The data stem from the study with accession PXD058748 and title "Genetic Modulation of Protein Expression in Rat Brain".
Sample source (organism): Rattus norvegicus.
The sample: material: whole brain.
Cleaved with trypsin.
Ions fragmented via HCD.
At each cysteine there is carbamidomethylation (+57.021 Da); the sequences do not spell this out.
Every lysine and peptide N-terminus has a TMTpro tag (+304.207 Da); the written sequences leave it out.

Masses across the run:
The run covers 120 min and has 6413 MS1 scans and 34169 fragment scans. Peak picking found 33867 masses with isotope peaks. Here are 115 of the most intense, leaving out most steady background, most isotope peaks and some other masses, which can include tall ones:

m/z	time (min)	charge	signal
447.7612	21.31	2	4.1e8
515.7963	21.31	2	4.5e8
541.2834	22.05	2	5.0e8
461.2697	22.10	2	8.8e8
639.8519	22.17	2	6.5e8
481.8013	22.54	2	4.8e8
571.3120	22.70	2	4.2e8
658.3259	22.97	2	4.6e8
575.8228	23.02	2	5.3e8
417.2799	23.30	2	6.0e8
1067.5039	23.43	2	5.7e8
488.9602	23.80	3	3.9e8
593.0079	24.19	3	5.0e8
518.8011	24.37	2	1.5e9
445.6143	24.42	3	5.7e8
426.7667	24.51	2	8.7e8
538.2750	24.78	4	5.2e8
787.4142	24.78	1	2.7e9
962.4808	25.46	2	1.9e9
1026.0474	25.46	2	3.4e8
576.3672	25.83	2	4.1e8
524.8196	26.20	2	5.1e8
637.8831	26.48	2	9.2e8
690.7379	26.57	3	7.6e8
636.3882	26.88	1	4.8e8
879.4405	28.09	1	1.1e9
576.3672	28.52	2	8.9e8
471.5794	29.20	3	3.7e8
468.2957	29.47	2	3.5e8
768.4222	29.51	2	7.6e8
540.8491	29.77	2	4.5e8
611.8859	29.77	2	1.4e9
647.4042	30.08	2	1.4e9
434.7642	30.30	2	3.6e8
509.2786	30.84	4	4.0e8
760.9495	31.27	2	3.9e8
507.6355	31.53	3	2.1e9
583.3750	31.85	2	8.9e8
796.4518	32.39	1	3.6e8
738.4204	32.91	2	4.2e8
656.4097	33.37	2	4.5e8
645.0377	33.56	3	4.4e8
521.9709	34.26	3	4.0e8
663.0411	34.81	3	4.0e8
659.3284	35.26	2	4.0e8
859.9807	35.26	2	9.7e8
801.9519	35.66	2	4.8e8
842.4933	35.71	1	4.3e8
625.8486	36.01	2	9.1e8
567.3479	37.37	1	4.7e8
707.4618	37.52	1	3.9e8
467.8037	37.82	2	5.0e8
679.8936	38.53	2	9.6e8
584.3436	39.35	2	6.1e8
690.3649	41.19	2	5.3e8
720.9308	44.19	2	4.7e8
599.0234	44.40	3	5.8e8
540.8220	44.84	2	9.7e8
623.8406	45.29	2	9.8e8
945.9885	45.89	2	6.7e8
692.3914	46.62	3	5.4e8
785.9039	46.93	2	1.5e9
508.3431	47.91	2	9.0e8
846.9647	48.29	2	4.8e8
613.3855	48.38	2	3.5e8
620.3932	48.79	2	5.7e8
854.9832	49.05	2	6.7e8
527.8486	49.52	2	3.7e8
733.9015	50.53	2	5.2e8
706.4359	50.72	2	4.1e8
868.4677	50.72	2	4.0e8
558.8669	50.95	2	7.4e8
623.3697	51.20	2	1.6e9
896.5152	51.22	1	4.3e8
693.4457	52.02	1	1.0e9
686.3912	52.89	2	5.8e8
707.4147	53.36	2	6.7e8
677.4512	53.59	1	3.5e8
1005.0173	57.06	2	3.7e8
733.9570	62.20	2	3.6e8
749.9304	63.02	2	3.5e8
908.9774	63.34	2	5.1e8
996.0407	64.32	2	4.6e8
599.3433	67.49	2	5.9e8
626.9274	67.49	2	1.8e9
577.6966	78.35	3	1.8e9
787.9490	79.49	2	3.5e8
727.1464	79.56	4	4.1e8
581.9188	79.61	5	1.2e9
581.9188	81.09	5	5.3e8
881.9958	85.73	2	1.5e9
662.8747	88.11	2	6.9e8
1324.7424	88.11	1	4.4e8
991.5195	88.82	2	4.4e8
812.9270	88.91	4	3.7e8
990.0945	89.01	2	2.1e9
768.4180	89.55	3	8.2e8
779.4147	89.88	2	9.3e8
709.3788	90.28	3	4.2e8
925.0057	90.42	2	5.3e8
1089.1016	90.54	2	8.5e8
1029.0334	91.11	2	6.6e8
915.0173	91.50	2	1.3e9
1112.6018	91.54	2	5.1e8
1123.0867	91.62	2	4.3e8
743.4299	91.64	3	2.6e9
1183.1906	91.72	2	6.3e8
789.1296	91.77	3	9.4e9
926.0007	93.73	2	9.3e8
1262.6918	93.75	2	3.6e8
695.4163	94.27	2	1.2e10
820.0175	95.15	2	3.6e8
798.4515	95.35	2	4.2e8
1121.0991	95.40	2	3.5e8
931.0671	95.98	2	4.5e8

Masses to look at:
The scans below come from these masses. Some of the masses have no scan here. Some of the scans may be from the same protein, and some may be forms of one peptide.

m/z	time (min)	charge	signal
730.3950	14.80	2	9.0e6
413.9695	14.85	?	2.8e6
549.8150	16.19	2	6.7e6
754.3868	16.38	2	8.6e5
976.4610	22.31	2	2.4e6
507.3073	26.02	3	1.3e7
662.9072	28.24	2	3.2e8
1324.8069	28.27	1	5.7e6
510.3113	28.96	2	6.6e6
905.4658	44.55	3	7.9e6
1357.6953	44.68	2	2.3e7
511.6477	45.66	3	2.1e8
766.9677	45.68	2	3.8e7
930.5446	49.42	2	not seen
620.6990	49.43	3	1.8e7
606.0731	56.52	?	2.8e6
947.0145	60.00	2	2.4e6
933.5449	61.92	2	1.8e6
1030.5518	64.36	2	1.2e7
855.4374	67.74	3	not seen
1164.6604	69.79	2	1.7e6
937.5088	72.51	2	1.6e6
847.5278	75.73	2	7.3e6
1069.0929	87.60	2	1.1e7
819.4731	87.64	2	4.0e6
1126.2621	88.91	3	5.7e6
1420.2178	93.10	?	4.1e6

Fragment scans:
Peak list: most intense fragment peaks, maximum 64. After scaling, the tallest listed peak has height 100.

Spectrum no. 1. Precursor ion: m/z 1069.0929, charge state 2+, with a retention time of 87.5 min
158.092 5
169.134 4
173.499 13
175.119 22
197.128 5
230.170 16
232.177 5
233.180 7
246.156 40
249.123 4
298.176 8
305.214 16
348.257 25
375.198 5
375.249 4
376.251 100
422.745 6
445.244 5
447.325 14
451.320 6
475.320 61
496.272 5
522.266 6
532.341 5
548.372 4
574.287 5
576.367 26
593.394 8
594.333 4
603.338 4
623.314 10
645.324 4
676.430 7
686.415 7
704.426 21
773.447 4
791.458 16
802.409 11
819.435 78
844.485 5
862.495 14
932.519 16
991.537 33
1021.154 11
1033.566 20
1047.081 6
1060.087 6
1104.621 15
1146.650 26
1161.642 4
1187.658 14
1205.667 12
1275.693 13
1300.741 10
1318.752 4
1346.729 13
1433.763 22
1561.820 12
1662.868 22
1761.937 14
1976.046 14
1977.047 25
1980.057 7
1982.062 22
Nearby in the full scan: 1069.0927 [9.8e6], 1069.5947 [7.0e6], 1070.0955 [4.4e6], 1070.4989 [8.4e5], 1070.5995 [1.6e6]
Match: AVTQSAEITIPVTFEAR
Certainty: high
Protein: Heat shock protein beta-1 (Hspb1, P42930)
Fragment assignments: y1 175.12, y2 246.16, y3 375.20, y4 522.27, y5 623.31, y7 819.44, y8 932.52, y9 1033.57, y10 1146.65, y11 1275.69, y12 1346.73, y13 1433.76, y14 1561.82, y15 1662.87, y16 1761.94, b1 376.25, b2 475.32, b3 576.37, b4 704.43, b5 791.46, b6 862.50, b7 991.54, b8 1104.62, b9 1205.67, b10 1318.75, y1-NH3 158.09, y7-NH3 802.41, b4-H2O 686.42, b5-H2O 773.45, b6-H2O 844.49, b9-H2O 1187.66, b10-H2O 1300.74, a1 348.26, a2 447.33, a3 548.37, a4 676.43, prec-H2O^2 1060.09, int(PV-CO) 169.13, int(PV) 197.13, int(TF) 249.12, int(PVT) 298.18, int(PVTF) 445.24, int(PVTFE) 574.29, int(PVTFEA) 645.32, tag ion 305.21

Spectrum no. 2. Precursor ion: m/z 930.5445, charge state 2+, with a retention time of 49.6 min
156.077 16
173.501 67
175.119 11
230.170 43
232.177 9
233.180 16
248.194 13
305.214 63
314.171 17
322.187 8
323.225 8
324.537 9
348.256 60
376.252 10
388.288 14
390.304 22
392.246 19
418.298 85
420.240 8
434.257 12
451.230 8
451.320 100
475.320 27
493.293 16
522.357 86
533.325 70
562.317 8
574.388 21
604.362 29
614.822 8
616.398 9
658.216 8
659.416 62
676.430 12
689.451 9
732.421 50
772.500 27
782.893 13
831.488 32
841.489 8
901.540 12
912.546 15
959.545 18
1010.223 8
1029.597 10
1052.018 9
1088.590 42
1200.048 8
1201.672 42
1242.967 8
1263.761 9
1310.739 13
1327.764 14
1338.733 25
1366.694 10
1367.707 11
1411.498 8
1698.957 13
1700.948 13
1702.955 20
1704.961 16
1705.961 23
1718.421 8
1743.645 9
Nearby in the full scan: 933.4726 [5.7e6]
Match: LDAQVQELHAK
Certainty: high
Protein: Myosin-10 (Myh10, Q9JLT0)
Fragment assignments: y1 451.32, y2 522.36, y3 659.42, y4 772.50, y5 901.54, y6 1029.60, y9 1327.76, b1 418.30, b2 533.33, b3 604.36, b4 732.42, b5 831.49, b6 959.55, b7 1088.59, b8 1201.67, b9 1338.73, y9-NH3 1310.74, a1 390.30, int(LHA) 322.19, int(ELHA) 451.23, tag ion 305.21

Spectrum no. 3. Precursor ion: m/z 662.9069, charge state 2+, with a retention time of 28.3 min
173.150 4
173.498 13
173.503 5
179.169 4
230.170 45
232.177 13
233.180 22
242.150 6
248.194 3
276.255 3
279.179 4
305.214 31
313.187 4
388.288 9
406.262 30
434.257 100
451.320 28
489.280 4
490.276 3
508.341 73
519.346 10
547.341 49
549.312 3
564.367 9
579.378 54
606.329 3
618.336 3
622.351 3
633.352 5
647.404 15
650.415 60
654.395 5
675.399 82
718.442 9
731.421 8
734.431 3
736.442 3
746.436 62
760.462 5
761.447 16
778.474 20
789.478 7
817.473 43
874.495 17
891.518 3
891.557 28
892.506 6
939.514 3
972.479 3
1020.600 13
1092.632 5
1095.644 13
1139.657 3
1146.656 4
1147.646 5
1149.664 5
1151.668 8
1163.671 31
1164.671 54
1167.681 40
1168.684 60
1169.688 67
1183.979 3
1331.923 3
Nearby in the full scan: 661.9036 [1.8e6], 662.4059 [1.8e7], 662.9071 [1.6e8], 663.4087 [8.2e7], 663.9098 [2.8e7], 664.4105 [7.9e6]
Match: ELQAAGK
Certainty: high
Protein: Glucose-6-phosphate isomerase (Gpi, Q6P6V0)
Fragment assignments: y1 451.32, y2 508.34, y3 579.38, y4 650.42, y5 778.47, y6 891.56, b1 434.26, b2 547.34, b3 675.40, b4 746.44, b5 817.47, b6 874.50, y5-NH3 761.45, a1 406.26, a2 519.35, a3 647.40, a4 718.44, a5 789.48, prec-NH3^2 654.40, int(LQ) 242.15, int(LQA) 313.19, tag ion 305.21

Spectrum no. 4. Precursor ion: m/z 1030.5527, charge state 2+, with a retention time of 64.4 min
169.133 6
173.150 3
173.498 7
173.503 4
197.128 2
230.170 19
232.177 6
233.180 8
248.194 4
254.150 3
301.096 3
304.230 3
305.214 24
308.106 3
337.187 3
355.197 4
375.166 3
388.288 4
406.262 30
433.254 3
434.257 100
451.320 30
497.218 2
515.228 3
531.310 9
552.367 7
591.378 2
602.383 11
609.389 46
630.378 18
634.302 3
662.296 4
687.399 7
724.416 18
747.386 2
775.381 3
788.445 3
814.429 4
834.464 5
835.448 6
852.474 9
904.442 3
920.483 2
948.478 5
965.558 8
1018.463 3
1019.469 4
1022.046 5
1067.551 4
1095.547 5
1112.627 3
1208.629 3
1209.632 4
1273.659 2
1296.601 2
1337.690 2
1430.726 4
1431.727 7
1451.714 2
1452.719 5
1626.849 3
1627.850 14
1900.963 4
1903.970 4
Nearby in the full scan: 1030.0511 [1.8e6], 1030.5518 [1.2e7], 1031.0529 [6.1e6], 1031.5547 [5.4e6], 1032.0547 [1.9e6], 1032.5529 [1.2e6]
Match: EPVGTCFLQDGTK
Certainty: high
Protein: Integrin subunit alpha V (Itgav, F1LZX9)
Fragment assignments: y1 451.32, y2 552.37, y3 609.39, y4 724.42, y5 852.47, y6 965.56, y7 1112.63, y10 1430.73, y12 1626.85, b1 434.26, b2 531.31, b3 630.38, b4 687.40, b5 788.45, b6 948.48, b7 1095.55, b8 1208.63, b10 1451.71, y3-H2O 591.38, y5-H2O 834.46, y5-NH3 835.45, a1 406.26, a3 602.38, a6 920.48, a7 1067.55, prec-NH3^2 1022.05, int(PV-CO) 169.13, int(PV) 197.13, int(PVG) 254.15, int(CF) 308.11, int(PVGT) 355.20, int(PVGTC) 515.23, int(PVGTCF) 662.30, tag ion 305.21, b8 iso1 1209.63, y10 iso1 1431.73

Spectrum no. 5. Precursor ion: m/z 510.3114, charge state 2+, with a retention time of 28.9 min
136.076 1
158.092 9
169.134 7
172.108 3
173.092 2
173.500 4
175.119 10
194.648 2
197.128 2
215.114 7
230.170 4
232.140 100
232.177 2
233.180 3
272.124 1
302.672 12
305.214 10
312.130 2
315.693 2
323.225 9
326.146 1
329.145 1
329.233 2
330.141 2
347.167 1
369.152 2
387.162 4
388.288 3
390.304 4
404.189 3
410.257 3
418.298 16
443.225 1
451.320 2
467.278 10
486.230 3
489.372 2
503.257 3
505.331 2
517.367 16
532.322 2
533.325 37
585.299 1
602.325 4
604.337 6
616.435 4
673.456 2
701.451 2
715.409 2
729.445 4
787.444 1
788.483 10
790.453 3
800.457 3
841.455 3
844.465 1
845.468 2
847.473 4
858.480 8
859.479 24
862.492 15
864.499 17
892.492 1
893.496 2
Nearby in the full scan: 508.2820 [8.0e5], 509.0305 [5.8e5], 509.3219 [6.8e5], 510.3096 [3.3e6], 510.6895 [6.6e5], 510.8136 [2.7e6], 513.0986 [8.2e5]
Match: LVVGDGR
Certainty: high
Protein: Protein-L-isoaspartate(D-aspartate) O-methyltransferase (Pcmt1, P22062)
Fragment assignments: y1 175.12, y2 232.14, y3 347.17, y4 404.19, y5 503.26, y6 602.33, b1 418.30, b2 517.37, b3 616.44, b4 673.46, b5 788.48, y1-NH3 158.09, y2-NH3 215.11, y3-NH3 330.14, y4-NH3 387.16, y5-NH3 486.23, y6-NH3 585.30, a1 390.30, a2 489.37, int(VGD) 272.12, int(VGDG) 329.15, tag ion 305.21

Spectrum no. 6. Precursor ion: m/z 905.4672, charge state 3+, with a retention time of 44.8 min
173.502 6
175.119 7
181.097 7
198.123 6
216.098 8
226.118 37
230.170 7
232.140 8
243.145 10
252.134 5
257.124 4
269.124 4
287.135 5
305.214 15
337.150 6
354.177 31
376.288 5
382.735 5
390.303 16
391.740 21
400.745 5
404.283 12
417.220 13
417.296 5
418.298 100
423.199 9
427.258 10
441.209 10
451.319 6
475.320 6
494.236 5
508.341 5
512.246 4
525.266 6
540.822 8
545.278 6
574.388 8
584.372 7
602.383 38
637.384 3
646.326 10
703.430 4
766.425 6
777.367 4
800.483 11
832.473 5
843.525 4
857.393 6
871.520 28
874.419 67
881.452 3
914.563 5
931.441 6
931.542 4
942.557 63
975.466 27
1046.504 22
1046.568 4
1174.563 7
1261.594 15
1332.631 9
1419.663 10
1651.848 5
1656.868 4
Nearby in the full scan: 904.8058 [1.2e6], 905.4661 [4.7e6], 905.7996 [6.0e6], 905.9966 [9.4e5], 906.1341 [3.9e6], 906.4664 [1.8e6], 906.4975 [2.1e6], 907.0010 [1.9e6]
Match: LPSPTAAPQQSASQATPMTQGQGR
Certainty: high
Protein: Synapsin-1 (Syn1, P09951)
Fragment assignments: y1 175.12, y2 232.14, y4 417.22, y5 545.28, y6 646.33, y7 777.37, y8 874.42, y9 975.47, y10 1046.50, y11 1174.56, y12 1261.59, y13 1332.63, y14 1419.66, b1 418.30, b3 602.38, b5 800.48, b6 871.52, b7 942.56, y8-NH3 857.39, b3-H2O 584.37, b14-NH3 1651.85, a1 390.30, a3 574.39, a6 843.53, a7 914.56, int(PQ-CO) 198.12, int(QS) 216.10, int(PQ) 226.12, int(QQ) 257.12, int(QSA-H2O) 269.12, int(QSA) 287.14, int(PQQ) 354.18, int(PQQS) 441.21, int(PQQSA) 512.25, int(PSPTAA) 525.27, tag ion 305.21

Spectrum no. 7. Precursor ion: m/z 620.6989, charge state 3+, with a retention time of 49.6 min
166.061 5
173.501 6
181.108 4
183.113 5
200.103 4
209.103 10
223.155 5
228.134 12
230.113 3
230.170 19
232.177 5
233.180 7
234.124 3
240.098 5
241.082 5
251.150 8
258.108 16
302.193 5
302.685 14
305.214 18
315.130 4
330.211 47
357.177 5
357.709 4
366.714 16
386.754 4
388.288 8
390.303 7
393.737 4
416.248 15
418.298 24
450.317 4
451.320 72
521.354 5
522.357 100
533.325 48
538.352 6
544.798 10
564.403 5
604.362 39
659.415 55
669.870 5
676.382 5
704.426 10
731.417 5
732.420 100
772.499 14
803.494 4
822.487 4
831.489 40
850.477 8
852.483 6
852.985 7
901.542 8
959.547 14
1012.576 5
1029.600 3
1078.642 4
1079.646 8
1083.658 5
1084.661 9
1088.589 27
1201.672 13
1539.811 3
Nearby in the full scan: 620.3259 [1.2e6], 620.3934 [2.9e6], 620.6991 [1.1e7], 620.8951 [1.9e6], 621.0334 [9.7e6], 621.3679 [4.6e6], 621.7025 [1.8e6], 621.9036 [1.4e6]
Same neutral mass as scan 2, at another charge and at about the same time. Shared peaks include scan 2's b7, b8, y1, y2, y3, y4, y5 and y6.
Match: LDAQVQELHAK
Certainty: high
Protein: Myosin-10 (Myh10, Q9JLT0)
Fragment assignments: y1 451.32, y2 522.36, y3 659.42, y3^2 330.21, y4 772.50, y4^2 386.75, y5 901.54, y6 1029.60, b1 418.30, b2 533.33, b3 604.36, b4 732.42, b5 831.49, b6 959.55, b7 1088.59, b8 1201.67, b9^2 669.87, y6-NH3 1012.58, a1 390.30, a4 704.43, a5 803.49, int(HA-CO) 181.11, int(AQ) 200.10, int(HA) 209.10, int(LH-CO) 223.16, int(QV) 228.13, int(QE-CO) 230.11, int(QE-H2O) 240.10, int(LH) 251.15, int(QE) 258.11, int(DAQ) 315.13, int(VQE) 357.18, tag ion 305.21

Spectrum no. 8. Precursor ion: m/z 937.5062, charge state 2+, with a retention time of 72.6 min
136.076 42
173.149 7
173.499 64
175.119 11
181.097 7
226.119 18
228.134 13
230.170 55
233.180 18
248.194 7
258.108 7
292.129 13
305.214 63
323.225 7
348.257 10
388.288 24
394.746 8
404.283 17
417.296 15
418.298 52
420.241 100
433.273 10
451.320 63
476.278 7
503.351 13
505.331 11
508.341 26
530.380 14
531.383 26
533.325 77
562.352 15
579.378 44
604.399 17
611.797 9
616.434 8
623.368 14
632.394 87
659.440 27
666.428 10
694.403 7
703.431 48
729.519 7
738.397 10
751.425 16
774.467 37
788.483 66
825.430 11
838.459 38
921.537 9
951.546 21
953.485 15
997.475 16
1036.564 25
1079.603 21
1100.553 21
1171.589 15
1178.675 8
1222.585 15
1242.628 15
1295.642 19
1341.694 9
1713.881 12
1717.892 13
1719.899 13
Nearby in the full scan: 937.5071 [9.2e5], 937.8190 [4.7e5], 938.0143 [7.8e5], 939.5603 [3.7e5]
Match: DLVAAFDSGDQK
Certainty: high
Protein: LisH domain-containing protein ARMC9 (Armc9, A1A5P5)
Fragment assignments: y1 451.32, y2 579.38, y3 694.40, y4 751.43, y5 838.46, y6 953.49, y7 1100.55, y8 1171.59, y9 1242.63, y10 1341.69, b1 420.24, b2 533.33, b3 632.39, b4 703.43, b5 774.47, b6 921.54, b7 1036.56, b10 1295.64, y2-NH3 562.35, a2 505.33, a3 604.40, tag ion 305.21

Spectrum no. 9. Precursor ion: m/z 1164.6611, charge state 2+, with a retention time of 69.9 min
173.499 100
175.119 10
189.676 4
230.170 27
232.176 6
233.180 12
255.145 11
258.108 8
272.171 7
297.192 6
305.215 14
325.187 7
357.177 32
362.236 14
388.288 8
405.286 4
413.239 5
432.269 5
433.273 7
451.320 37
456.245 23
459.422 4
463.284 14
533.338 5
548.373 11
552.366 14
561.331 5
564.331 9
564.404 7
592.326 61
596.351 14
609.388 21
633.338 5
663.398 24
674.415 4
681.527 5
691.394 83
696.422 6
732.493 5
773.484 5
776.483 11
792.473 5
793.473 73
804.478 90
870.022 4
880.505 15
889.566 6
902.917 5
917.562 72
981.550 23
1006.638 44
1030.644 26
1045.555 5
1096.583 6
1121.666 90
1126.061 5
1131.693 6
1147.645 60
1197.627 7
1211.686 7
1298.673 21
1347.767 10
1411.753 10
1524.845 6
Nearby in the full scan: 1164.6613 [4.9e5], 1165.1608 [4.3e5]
Match: GTEVIIITTDTSPSGTK
Certainty: high
Protein: Ankyrin repeat domain-containing protein 34A (Ankrd34a, Q5BJT1)
Fragment assignments: y1 451.32, y2 552.37, y3 609.39, y4 696.42, y5 793.47, y6 880.51, y7 981.55, y8 1096.58, y9 1197.63, y10 1298.67, y11 1411.75, y12 1524.85, b1 362.24, b2 463.28, b3 592.33, b4 691.39, b5 804.48, b6 917.56, b7 1030.64, b8 1131.69, b10 1347.77, a3 564.33, a4 663.40, a5 776.48, a6 889.57, tag ion 305.22

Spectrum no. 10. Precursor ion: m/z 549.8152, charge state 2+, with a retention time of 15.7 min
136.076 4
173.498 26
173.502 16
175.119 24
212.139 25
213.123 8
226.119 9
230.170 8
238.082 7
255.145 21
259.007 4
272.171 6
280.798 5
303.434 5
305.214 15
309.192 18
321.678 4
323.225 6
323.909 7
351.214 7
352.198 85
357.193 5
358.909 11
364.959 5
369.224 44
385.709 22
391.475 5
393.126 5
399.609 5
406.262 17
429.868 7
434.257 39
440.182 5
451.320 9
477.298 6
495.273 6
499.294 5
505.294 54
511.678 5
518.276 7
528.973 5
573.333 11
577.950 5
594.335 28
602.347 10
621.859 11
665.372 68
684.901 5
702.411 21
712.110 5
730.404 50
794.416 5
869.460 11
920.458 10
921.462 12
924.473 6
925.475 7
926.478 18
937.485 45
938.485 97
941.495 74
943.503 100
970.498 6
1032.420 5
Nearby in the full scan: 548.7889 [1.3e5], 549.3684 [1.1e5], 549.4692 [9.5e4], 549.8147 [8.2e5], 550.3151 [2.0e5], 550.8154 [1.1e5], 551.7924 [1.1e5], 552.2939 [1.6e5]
Match: EAPQPPR
Certainty: high
Protein: Centrosomal protein 170B (Cep170b, D4A1G8)
Fragment assignments: y1 175.12, y2 272.17, y3 369.22, y5 594.34, y6 665.37, b1 434.26, b2 505.29, b3 602.35, b4 730.40, y2-NH3 255.15, y3-H2O 351.21, y3-NH3 352.20, a1 406.26, a2 477.30, a4 702.41, tag ion 305.21

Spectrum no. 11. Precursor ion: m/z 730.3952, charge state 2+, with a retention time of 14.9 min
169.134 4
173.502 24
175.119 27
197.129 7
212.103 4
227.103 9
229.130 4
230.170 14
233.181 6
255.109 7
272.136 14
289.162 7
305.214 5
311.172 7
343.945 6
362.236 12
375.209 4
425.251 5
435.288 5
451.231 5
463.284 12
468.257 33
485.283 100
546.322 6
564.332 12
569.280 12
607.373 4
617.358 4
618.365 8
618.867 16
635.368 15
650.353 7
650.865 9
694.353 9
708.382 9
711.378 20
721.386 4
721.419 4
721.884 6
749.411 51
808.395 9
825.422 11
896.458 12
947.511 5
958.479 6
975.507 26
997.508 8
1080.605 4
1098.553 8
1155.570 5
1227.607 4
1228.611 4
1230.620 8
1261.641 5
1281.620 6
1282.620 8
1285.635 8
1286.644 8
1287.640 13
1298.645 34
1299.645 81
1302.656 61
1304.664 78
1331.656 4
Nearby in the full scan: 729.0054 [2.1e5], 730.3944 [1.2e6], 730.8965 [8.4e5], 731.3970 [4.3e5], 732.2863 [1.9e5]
Match: GTTANPEPVNR
Certainty: high
Protein: Centrosomal protein 170B (Cep170b, D4A1G8)
Fragment assignments: y1 175.12, y2 289.16, y4 485.28, y6 711.38, y7 825.42, y8 896.46, y9 997.51, y10 1098.55, b1 362.24, b2 463.28, b3 564.33, b4 635.37, b5 749.41, b7 975.51, y2-NH3 272.14, y4-NH3 468.26, y6-NH3 694.35, y7-NH3 808.40, b3-H2O 546.32, b4-H2O 617.36, b7-NH3 958.48, a2 435.29, a4 607.37, a5 721.42, a7 947.51, prec-H2O^2 721.39, prec-NH3^2 721.88, int(PV-CO) 169.13, int(PV) 197.13, int(NP) 212.10, int(PE) 227.10, int(PVN) 311.17, tag ion 305.21

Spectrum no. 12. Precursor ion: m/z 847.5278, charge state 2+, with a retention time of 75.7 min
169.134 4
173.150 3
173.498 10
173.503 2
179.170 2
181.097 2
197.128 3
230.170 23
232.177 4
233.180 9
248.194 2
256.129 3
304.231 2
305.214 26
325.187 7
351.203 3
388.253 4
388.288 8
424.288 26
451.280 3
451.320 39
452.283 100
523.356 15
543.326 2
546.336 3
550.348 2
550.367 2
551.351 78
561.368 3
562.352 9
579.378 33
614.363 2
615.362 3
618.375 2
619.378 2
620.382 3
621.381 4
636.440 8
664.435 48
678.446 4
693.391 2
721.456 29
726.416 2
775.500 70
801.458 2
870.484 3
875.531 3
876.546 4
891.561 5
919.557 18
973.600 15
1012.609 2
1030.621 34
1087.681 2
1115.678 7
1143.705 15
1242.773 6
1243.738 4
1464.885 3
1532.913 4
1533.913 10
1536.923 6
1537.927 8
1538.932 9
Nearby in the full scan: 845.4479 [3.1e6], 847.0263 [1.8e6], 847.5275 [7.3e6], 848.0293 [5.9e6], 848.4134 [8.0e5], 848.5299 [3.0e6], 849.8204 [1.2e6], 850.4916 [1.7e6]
Match: FVLGPTPVQK
Certainty: high
Protein: Fibroblast growth factor receptor substrate 2 (Frs2, A0A8I6A9E6)
Fragment assignments: y1 451.32, y2 579.38, y3 678.45, y4 775.50, y5 876.55, y6 973.60, y7 1030.62, y8 1143.71, y9 1242.77, b1 452.28, b2 551.35, b3 664.44, b4 721.46, b6 919.56, b8 1115.68, b9 1243.74, y2-H2O 561.37, y2-NH3 562.35, y7-H2O 1012.61, a1 424.29, a2 523.36, a3 636.44, a6 891.56, a8 1087.68, int(PV-CO) 169.13, int(PV) 197.13, int(GPT) 256.13, int(PVQ) 325.19, tag ion 305.21

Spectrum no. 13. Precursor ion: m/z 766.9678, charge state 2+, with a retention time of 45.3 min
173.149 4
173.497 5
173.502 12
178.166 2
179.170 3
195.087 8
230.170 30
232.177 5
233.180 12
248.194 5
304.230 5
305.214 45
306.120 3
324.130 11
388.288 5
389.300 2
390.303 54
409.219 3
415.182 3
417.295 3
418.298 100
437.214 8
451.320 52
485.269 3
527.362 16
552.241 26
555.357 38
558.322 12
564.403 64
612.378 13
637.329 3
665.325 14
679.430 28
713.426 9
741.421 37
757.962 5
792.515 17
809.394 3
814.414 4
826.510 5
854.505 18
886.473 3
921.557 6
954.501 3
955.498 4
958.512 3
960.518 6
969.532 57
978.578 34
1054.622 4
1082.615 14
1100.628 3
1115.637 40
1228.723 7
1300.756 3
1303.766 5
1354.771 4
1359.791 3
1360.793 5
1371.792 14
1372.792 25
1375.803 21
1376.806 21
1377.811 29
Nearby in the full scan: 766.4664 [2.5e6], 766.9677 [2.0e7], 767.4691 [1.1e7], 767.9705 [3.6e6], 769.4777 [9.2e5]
Match: IHGEIDIK
Certainty: high
Protein: Synapsin-1 (Syn1, P09951)
Fragment assignments: y1 451.32, y2 564.40, y3 679.43, y4 792.52, y5 921.56, y6 978.58, y7 1115.64, y7^2 558.32, b1 418.30, b2 555.36, b3 612.38, b4 741.42, b5 854.51, b6 969.53, b6^2 485.27, b7 1082.62, a1 390.30, a2 527.36, a4 713.43, a5 826.51, a7 1054.62, prec-H2O^2 757.96, int(HG) 195.09, int(HGE-H2O) 306.12, int(HGE) 324.13, int(GEID) 415.18, int(HGEI) 437.21, tag ion 305.21

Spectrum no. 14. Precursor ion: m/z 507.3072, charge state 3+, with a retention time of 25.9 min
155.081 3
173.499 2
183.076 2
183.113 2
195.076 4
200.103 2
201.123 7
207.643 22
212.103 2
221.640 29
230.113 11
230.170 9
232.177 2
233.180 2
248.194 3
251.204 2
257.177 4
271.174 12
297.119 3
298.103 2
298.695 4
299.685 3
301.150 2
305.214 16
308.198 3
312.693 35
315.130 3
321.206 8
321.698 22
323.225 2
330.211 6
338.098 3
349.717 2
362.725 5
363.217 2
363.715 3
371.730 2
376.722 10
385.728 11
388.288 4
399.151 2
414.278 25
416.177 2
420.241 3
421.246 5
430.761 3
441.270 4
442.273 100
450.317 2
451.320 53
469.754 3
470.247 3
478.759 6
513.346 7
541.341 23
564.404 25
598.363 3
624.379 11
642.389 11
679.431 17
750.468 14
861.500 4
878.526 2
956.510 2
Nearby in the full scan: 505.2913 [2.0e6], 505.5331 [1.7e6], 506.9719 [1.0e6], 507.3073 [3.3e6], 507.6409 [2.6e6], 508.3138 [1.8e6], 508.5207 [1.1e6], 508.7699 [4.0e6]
Match: HVTQADLK
Certainty: high
Protein: Mitochondrial Rho GTPase (Rhot1, A1L1L6)
Fragment assignments: y1 451.32, y2 564.40, y3 679.43, y4 750.47, y5 878.53, b1 442.27, b1^2 221.64, b2 541.34, b2^2 271.17, b3 642.39, b3^2 321.70, b4^2 385.73, b5^2 421.25, b6 956.51, b6^2 478.76, y5-NH3 861.50, y5-H2O^2 430.76, b3-H2O 624.38, b3-H2O^2 312.69, b4-H2O^2 376.72, b6-H2O^2 469.75, b6-NH3^2 470.25, a1 414.28, a2 513.35, int(VT-H2O) 183.11, int(QA) 200.10, int(VT) 201.12, int(TQ-H2O) 212.10, int(TQ) 230.11, int(TQA) 301.15, int(QAD) 315.13, int(TQAD) 416.18, tag ion 305.21

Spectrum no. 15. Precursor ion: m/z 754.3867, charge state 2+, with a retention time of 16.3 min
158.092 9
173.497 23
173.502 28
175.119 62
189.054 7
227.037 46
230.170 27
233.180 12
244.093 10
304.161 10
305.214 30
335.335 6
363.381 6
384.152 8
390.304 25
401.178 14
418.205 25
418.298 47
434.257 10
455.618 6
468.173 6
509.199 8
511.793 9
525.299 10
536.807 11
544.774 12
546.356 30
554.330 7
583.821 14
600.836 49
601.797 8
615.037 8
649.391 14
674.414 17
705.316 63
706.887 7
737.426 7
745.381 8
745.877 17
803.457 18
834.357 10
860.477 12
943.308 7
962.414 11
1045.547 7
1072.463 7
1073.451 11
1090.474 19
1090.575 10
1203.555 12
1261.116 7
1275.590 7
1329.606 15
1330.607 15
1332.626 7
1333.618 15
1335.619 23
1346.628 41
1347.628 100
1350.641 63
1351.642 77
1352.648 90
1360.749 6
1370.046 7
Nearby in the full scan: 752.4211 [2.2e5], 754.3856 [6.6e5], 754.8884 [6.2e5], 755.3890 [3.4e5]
Match: LQQEGTENER
Certainty: high
Protein: Hook microtubule-tethering protein 1 (Hook1, A0ABK0LH30)
Fragment assignments: y1 175.12, y2 304.16, y3 418.21, y6 705.32, y7 834.36, y8 962.41, y9 1090.47, b1 418.30, b2 546.36, b3 674.41, b4 803.46, b5 860.48, b7 1090.58, y1-NH3 158.09, y3-NH3 401.18, y9-H2O 1072.46, y9-NH3 1073.45, a1 390.30, prec-H2O^2 745.38, prec-NH3^2 745.88, tag ion 305.21

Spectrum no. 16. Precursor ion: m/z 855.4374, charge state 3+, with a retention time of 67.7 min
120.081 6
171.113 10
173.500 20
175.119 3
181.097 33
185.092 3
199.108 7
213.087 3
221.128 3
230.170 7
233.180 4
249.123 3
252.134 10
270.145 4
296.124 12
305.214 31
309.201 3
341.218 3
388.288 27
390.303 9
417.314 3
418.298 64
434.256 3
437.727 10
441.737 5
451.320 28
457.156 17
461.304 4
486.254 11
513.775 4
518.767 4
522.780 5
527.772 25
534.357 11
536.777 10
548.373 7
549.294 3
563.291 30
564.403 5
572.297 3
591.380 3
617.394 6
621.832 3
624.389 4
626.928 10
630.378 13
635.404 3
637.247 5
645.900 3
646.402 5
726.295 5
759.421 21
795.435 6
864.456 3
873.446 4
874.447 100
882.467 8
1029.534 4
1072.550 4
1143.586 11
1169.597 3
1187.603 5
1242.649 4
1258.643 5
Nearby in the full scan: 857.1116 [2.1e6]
Match: LPDEDPTAVAGTFSCTM(ox)K
Certainty: fairly high
Protein: Coatomer subunit gamma (Copg2, A0ABK0L4I3)
Fragment assignments: y1 451.32, b1 418.30, b3 630.38, b4 759.42, b5 874.45, b7 1072.55, b8 1143.59, b9 1242.65, y2-CH4SO 534.36, y3-CH4SO 635.40, y4-CH4SO 795.44, y5-CH4SO 882.47, y6-CH4SO 1029.53, y8-CH4SO 1187.60, y9-CH4SO 1258.64, a1 390.30, int(PTA-H2O) 252.13, int(PTA) 270.15, int(PDED) 457.16, F immonium 120.08, tag ion 305.21

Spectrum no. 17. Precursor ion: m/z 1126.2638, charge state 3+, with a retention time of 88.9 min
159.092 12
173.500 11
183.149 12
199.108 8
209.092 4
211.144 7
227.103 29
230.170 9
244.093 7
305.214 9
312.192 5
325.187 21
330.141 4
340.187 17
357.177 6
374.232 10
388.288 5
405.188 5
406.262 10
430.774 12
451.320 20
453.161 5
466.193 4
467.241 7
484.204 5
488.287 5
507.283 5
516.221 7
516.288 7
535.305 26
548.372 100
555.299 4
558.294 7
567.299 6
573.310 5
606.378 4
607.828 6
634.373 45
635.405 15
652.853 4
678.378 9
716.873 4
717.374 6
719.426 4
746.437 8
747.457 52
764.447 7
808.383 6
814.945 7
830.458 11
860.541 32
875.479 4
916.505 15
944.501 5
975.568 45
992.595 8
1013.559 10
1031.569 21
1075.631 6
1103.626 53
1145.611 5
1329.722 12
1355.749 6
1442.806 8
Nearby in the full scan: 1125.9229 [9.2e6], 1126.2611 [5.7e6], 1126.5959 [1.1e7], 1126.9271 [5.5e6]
Match: TEVLLDQPEIWGSGQPINPSM(ox)ESPK
Certainty: fairly high
Protein: SH3-containing GRB2-like protein 3-interacting protein 1 (Sgip1, P0DJJ3)
Fragment assignments: y1 451.32, y2 548.37, y3 635.41, y4 764.45, b1 406.26, b2 535.31, b3 634.37, b4 747.46, b5 860.54, b6 975.57, b7 1103.63, b9 1329.72, b10 1442.81, y4-H2O 746.44, y7-CH4SO 1031.57, y8-CH4SO 1145.61, y10-CH4SO 1355.75, a3 606.38, a7 1075.63, int(PI-CO) 183.15, int(PE-CO) 199.11, int(PE-H2O) 209.09, int(PI) 211.14, int(PE) 227.10, int(DQ) 244.09, int(PIN) 325.19, int(GSGQ) 330.14, int(PEI) 340.19, int(LDQ) 357.18, W immonium 159.09, tag ion 305.21

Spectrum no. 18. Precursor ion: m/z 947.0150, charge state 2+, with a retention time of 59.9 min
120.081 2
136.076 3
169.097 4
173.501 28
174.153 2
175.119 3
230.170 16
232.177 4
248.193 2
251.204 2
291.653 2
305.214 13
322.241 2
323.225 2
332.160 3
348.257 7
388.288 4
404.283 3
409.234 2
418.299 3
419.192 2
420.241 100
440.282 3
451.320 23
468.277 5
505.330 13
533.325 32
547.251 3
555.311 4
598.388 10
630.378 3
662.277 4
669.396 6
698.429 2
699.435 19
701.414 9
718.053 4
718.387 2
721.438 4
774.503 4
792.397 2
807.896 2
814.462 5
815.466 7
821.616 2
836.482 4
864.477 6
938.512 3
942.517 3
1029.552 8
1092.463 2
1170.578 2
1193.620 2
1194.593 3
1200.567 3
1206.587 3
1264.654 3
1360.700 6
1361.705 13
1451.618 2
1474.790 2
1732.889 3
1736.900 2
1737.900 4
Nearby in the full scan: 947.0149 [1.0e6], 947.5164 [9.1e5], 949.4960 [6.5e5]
Match: DIPAYSQDTFK
Certainty: high
Protein: Dolichyl-diphosphooligosaccharide--protein glycosyltransferase subunit 1 (Rpn1, P07153)
Fragment assignments: y1 451.32, y2 598.39, y3 699.44, y4 814.46, y5 942.52, y6 1029.55, y9 1360.70, b1 420.24, b2 533.33, b3 630.38, b4 701.41, b5 864.48, b8 1194.59, a2 505.33, a5 836.48, int(PA) 169.10, int(PAY) 332.16, int(PAYS) 419.19, int(PAYSQ) 547.25, int(PAYSQD) 662.28, F immonium 120.08, Y immonium 136.08, tag ion 305.21

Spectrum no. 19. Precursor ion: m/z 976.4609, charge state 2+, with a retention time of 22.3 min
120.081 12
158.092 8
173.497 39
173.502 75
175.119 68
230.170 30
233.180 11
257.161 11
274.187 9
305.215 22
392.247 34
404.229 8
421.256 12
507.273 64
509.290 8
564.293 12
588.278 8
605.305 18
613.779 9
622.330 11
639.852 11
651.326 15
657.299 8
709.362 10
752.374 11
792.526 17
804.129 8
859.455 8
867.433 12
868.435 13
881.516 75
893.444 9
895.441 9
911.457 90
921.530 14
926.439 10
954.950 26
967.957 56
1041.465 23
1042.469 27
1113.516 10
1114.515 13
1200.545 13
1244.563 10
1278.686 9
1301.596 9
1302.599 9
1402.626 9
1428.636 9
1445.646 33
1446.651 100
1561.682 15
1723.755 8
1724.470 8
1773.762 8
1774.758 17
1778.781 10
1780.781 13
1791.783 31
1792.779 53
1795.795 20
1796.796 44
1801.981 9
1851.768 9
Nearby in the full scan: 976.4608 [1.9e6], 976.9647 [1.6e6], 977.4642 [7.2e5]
Match: SDGSTSSDTTSNSFVR
Certainty: high
Protein: Voltage-dependent L-type calcium channel subunit beta-1 (Cacnb1, P54283)
Fragment assignments: y1 175.12, y2 274.19, y3 421.26, y5 622.33, y6 709.36, y8 911.46, y10 1113.52, y11 1200.55, y12 1301.60, y14 1445.65, b1 392.25, b2 507.27, b3 564.29, b4 651.33, b5 752.37, b7 926.44, b8 1041.47, y1-NH3 158.09, y2-NH3 257.16, y3-NH3 404.23, y5-NH3 605.31, y8-H2O 893.44, prec-NH3^2 967.96, F immonium 120.08, tag ion 305.22, b8 iso1 1042.47, y10 iso1 1114.52, y12 iso1 1302.60

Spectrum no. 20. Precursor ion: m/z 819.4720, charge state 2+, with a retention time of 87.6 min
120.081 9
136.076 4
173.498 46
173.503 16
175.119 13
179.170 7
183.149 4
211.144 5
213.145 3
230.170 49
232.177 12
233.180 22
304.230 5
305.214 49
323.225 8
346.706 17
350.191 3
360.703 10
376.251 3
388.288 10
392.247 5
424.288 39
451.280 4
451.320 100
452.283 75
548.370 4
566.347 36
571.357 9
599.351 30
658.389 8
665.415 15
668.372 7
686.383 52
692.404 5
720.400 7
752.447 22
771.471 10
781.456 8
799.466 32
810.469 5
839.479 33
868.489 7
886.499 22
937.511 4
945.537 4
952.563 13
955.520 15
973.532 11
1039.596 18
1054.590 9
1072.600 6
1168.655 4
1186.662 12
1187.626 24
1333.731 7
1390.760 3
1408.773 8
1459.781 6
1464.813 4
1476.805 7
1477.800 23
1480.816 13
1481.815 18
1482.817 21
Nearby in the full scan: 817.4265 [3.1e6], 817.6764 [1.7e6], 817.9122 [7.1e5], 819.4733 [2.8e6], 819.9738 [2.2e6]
Match: FFSLSSVDK
Certainty: high
Protein: WD repeat domain phosphoinositide-interacting protein 2 (Wipi2, Q6AY57)
Fragment assignments: y1 451.32, y2 566.35, y3 665.42, y4 752.45, y5 839.48, y6 952.56, y7 1039.60, y8 1186.66, b1 452.28, b2 599.35, b3 686.38, b4 799.47, b5 886.50, b6 973.53, b7 1072.60, b8 1187.63, y8-H2O 1168.66, b3-H2O 668.37, b4-H2O 781.46, b5-H2O 868.49, b6-H2O 955.52, b7-H2O 1054.59, a1 424.29, a2 571.36, a3 658.39, a4 771.47, a6 945.54, prec-H2O^2 810.47, F immonium 120.08, tag ion 305.21

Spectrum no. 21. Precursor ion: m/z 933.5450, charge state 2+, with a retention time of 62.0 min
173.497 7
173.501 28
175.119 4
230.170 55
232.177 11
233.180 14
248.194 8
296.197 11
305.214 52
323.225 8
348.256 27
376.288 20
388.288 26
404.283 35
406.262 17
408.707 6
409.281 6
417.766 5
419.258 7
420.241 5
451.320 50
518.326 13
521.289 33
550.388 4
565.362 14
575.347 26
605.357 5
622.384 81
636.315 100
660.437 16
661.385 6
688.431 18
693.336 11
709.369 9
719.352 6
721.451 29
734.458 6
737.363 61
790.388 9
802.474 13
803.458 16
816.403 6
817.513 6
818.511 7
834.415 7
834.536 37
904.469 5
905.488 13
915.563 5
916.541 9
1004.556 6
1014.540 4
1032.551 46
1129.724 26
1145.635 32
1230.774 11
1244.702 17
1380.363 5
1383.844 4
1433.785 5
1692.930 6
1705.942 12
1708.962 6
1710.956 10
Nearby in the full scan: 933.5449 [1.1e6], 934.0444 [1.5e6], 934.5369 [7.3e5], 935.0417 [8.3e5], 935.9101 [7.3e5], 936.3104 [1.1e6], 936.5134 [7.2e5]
Match: TDDTPVVLVGNK
Certainty: high
Protein: small monomeric GTPase (Rit1, A6J699)
Fragment assignments: y1 451.32, y2 565.36, y3 622.38, y4 721.45, y5 834.54, y8 1129.72, y9 1230.77, b1 406.26, b2 521.29, b3 636.32, b4 737.36, b5 834.42, b7 1032.55, b8 1145.64, b9 1244.70, y3-NH3 605.36, y5-NH3 817.51, b4-H2O 719.35, b5-H2O 816.40, b7-H2O 1014.54, a4 709.37, a7 1004.56, int(PVV) 296.20, int(PVVL) 409.28, tag ion 305.21

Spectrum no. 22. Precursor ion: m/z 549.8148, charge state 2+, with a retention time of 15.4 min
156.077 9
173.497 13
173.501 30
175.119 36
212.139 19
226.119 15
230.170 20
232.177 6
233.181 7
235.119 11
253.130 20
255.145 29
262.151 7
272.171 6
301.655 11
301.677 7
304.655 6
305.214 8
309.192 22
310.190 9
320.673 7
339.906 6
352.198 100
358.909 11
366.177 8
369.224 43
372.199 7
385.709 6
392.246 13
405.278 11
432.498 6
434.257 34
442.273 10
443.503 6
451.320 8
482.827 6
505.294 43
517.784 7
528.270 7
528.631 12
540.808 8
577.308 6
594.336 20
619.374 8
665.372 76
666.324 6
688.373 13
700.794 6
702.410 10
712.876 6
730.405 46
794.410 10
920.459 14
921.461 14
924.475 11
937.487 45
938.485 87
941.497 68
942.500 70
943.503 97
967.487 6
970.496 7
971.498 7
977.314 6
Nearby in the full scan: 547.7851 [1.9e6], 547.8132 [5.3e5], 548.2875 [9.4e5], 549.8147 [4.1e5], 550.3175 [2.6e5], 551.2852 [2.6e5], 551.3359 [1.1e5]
Same precursor as scan 10 and at about the same time. Recurring here: that scan's b1, b2, b4, y1, y2, y3, y5 and y6.
Match: EAPQPPR
Certainty: high
Protein: Centrosomal protein 170B (Cep170b, D4A1G8)
Fragment assignments: y1 175.12, y2 272.17, y3 369.22, y5 594.34, y6 665.37, b1 434.26, b2 505.29, b4 730.41, y2-NH3 255.15, y3-NH3 352.20, y5-NH3 577.31, a4 702.41, prec-H2O^2 540.81, tag ion 305.21

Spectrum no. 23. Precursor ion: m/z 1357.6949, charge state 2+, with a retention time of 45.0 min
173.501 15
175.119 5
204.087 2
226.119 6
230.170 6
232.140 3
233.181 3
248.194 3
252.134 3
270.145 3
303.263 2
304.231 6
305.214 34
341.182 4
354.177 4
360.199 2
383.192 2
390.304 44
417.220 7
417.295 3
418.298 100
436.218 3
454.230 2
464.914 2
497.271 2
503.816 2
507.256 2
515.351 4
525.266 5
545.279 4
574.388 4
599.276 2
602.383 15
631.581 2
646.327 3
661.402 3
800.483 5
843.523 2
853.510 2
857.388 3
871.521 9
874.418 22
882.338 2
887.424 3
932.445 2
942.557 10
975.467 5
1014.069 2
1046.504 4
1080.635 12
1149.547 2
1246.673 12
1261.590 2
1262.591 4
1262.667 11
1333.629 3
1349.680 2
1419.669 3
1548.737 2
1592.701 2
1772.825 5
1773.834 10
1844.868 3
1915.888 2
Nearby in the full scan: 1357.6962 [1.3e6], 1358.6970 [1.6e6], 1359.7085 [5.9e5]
Same neutral mass as scan 6, at another charge and at about the same time. Recurring here: that scan's y4, y5, y6, y8, y9, y10, y12 and y14.
Match: LPSPTAAPQQSASQATPMTQGQGR
Certainty: high
Protein: Synapsin-1 (Syn1, P09951)
Fragment assignments: y1 175.12, y2 232.14, y3 360.20, y4 417.22, y5 545.28, y6 646.33, y8 874.42, y9 975.47, y10 1046.50, y12 1261.59, y14 1419.67, y17 1772.83, b1 418.30, b2 515.35, b3 602.38, b5 800.48, b6 871.52, b7 942.56, y8-NH3 857.39, b6-H2O 853.51, a1 390.30, a3 574.39, a6 843.52, int(PQ) 226.12, int(PTA-H2O) 252.13, int(PTA) 270.15, int(PTAA) 341.18, int(PQQ) 354.18, int(PSPT) 383.19, int(PSPTA) 454.23, int(PSPTAA) 525.27, int(PQQSAS) 599.28, tag ion 305.21, y17 iso1 1773.83

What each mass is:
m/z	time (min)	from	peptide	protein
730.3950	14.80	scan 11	GTTANPEPVNR	Cep170b
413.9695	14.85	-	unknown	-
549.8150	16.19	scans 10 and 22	EAPQPPR	Cep170b
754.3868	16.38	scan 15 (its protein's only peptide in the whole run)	LQQEGTENER	Hook1 (rests on one peptide)
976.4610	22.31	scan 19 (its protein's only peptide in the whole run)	SDGSTSSDTTSNSFVR	Cacnb1 (rests on one peptide)
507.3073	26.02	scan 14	HVTQADLK	Rhot1
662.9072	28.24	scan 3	ELQAAGK	Gpi
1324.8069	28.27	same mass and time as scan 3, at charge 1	ELQAAGK	Gpi
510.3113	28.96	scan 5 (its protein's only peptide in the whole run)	LVVGDGR	Pcmt1 (rests on one peptide)
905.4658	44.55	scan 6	LPSPTAAPQQSASQATPMTQGQGR	Syn1
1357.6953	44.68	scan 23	LPSPTAAPQQSASQATPMTQGQGR	Syn1
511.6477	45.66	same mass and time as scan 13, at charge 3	IHGEIDIK	Syn1
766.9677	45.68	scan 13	IHGEIDIK	Syn1
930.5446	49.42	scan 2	LDAQVQELHAK	Myh10
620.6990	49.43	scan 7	LDAQVQELHAK	Myh10
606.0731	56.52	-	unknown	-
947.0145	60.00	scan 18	DIPAYSQDTFK	Rpn1
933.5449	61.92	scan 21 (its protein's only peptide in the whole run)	TDDTPVVLVGNK	Rit1 (rests on one peptide)
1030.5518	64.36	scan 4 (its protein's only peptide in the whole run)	EPVGTCFLQDGTK	Itgav (rests on one peptide)
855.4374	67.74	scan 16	LPDEDPTAVAGTFSCTM(ox)K	Copg2
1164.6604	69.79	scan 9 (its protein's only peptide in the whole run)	GTEVIIITTDTSPSGTK	Ankrd34a (rests on one peptide)
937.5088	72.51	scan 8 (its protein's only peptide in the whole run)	DLVAAFDSGDQK	Armc9 (rests on one peptide)
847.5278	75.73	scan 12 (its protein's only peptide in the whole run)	FVLGPTPVQK	Frs2 (rests on one peptide)
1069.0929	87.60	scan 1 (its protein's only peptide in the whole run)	AVTQSAEITIPVTFEAR	Hspb1 (rests on one peptide)
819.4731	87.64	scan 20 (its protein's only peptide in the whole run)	FFSLSSVDK	Wipi2 (rests on one peptide)
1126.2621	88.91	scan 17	TEVLLDQPEIWGSGQPINPSM(ox)ESPK	Sgip1
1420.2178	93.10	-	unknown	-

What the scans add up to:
- Scans 6, 13 and 23: 2 peptides of Synapsin-1 (Syn1, P09951). These scans cover residues 135-142 and 506-529 of its 704 residues.
- Scans 10, 11 and 22: 2 peptides of Centrosomal protein 170B (Cep170b, D4A1G8). These scans cover residues 232-238 and 1132-1142 of its 1575 residues.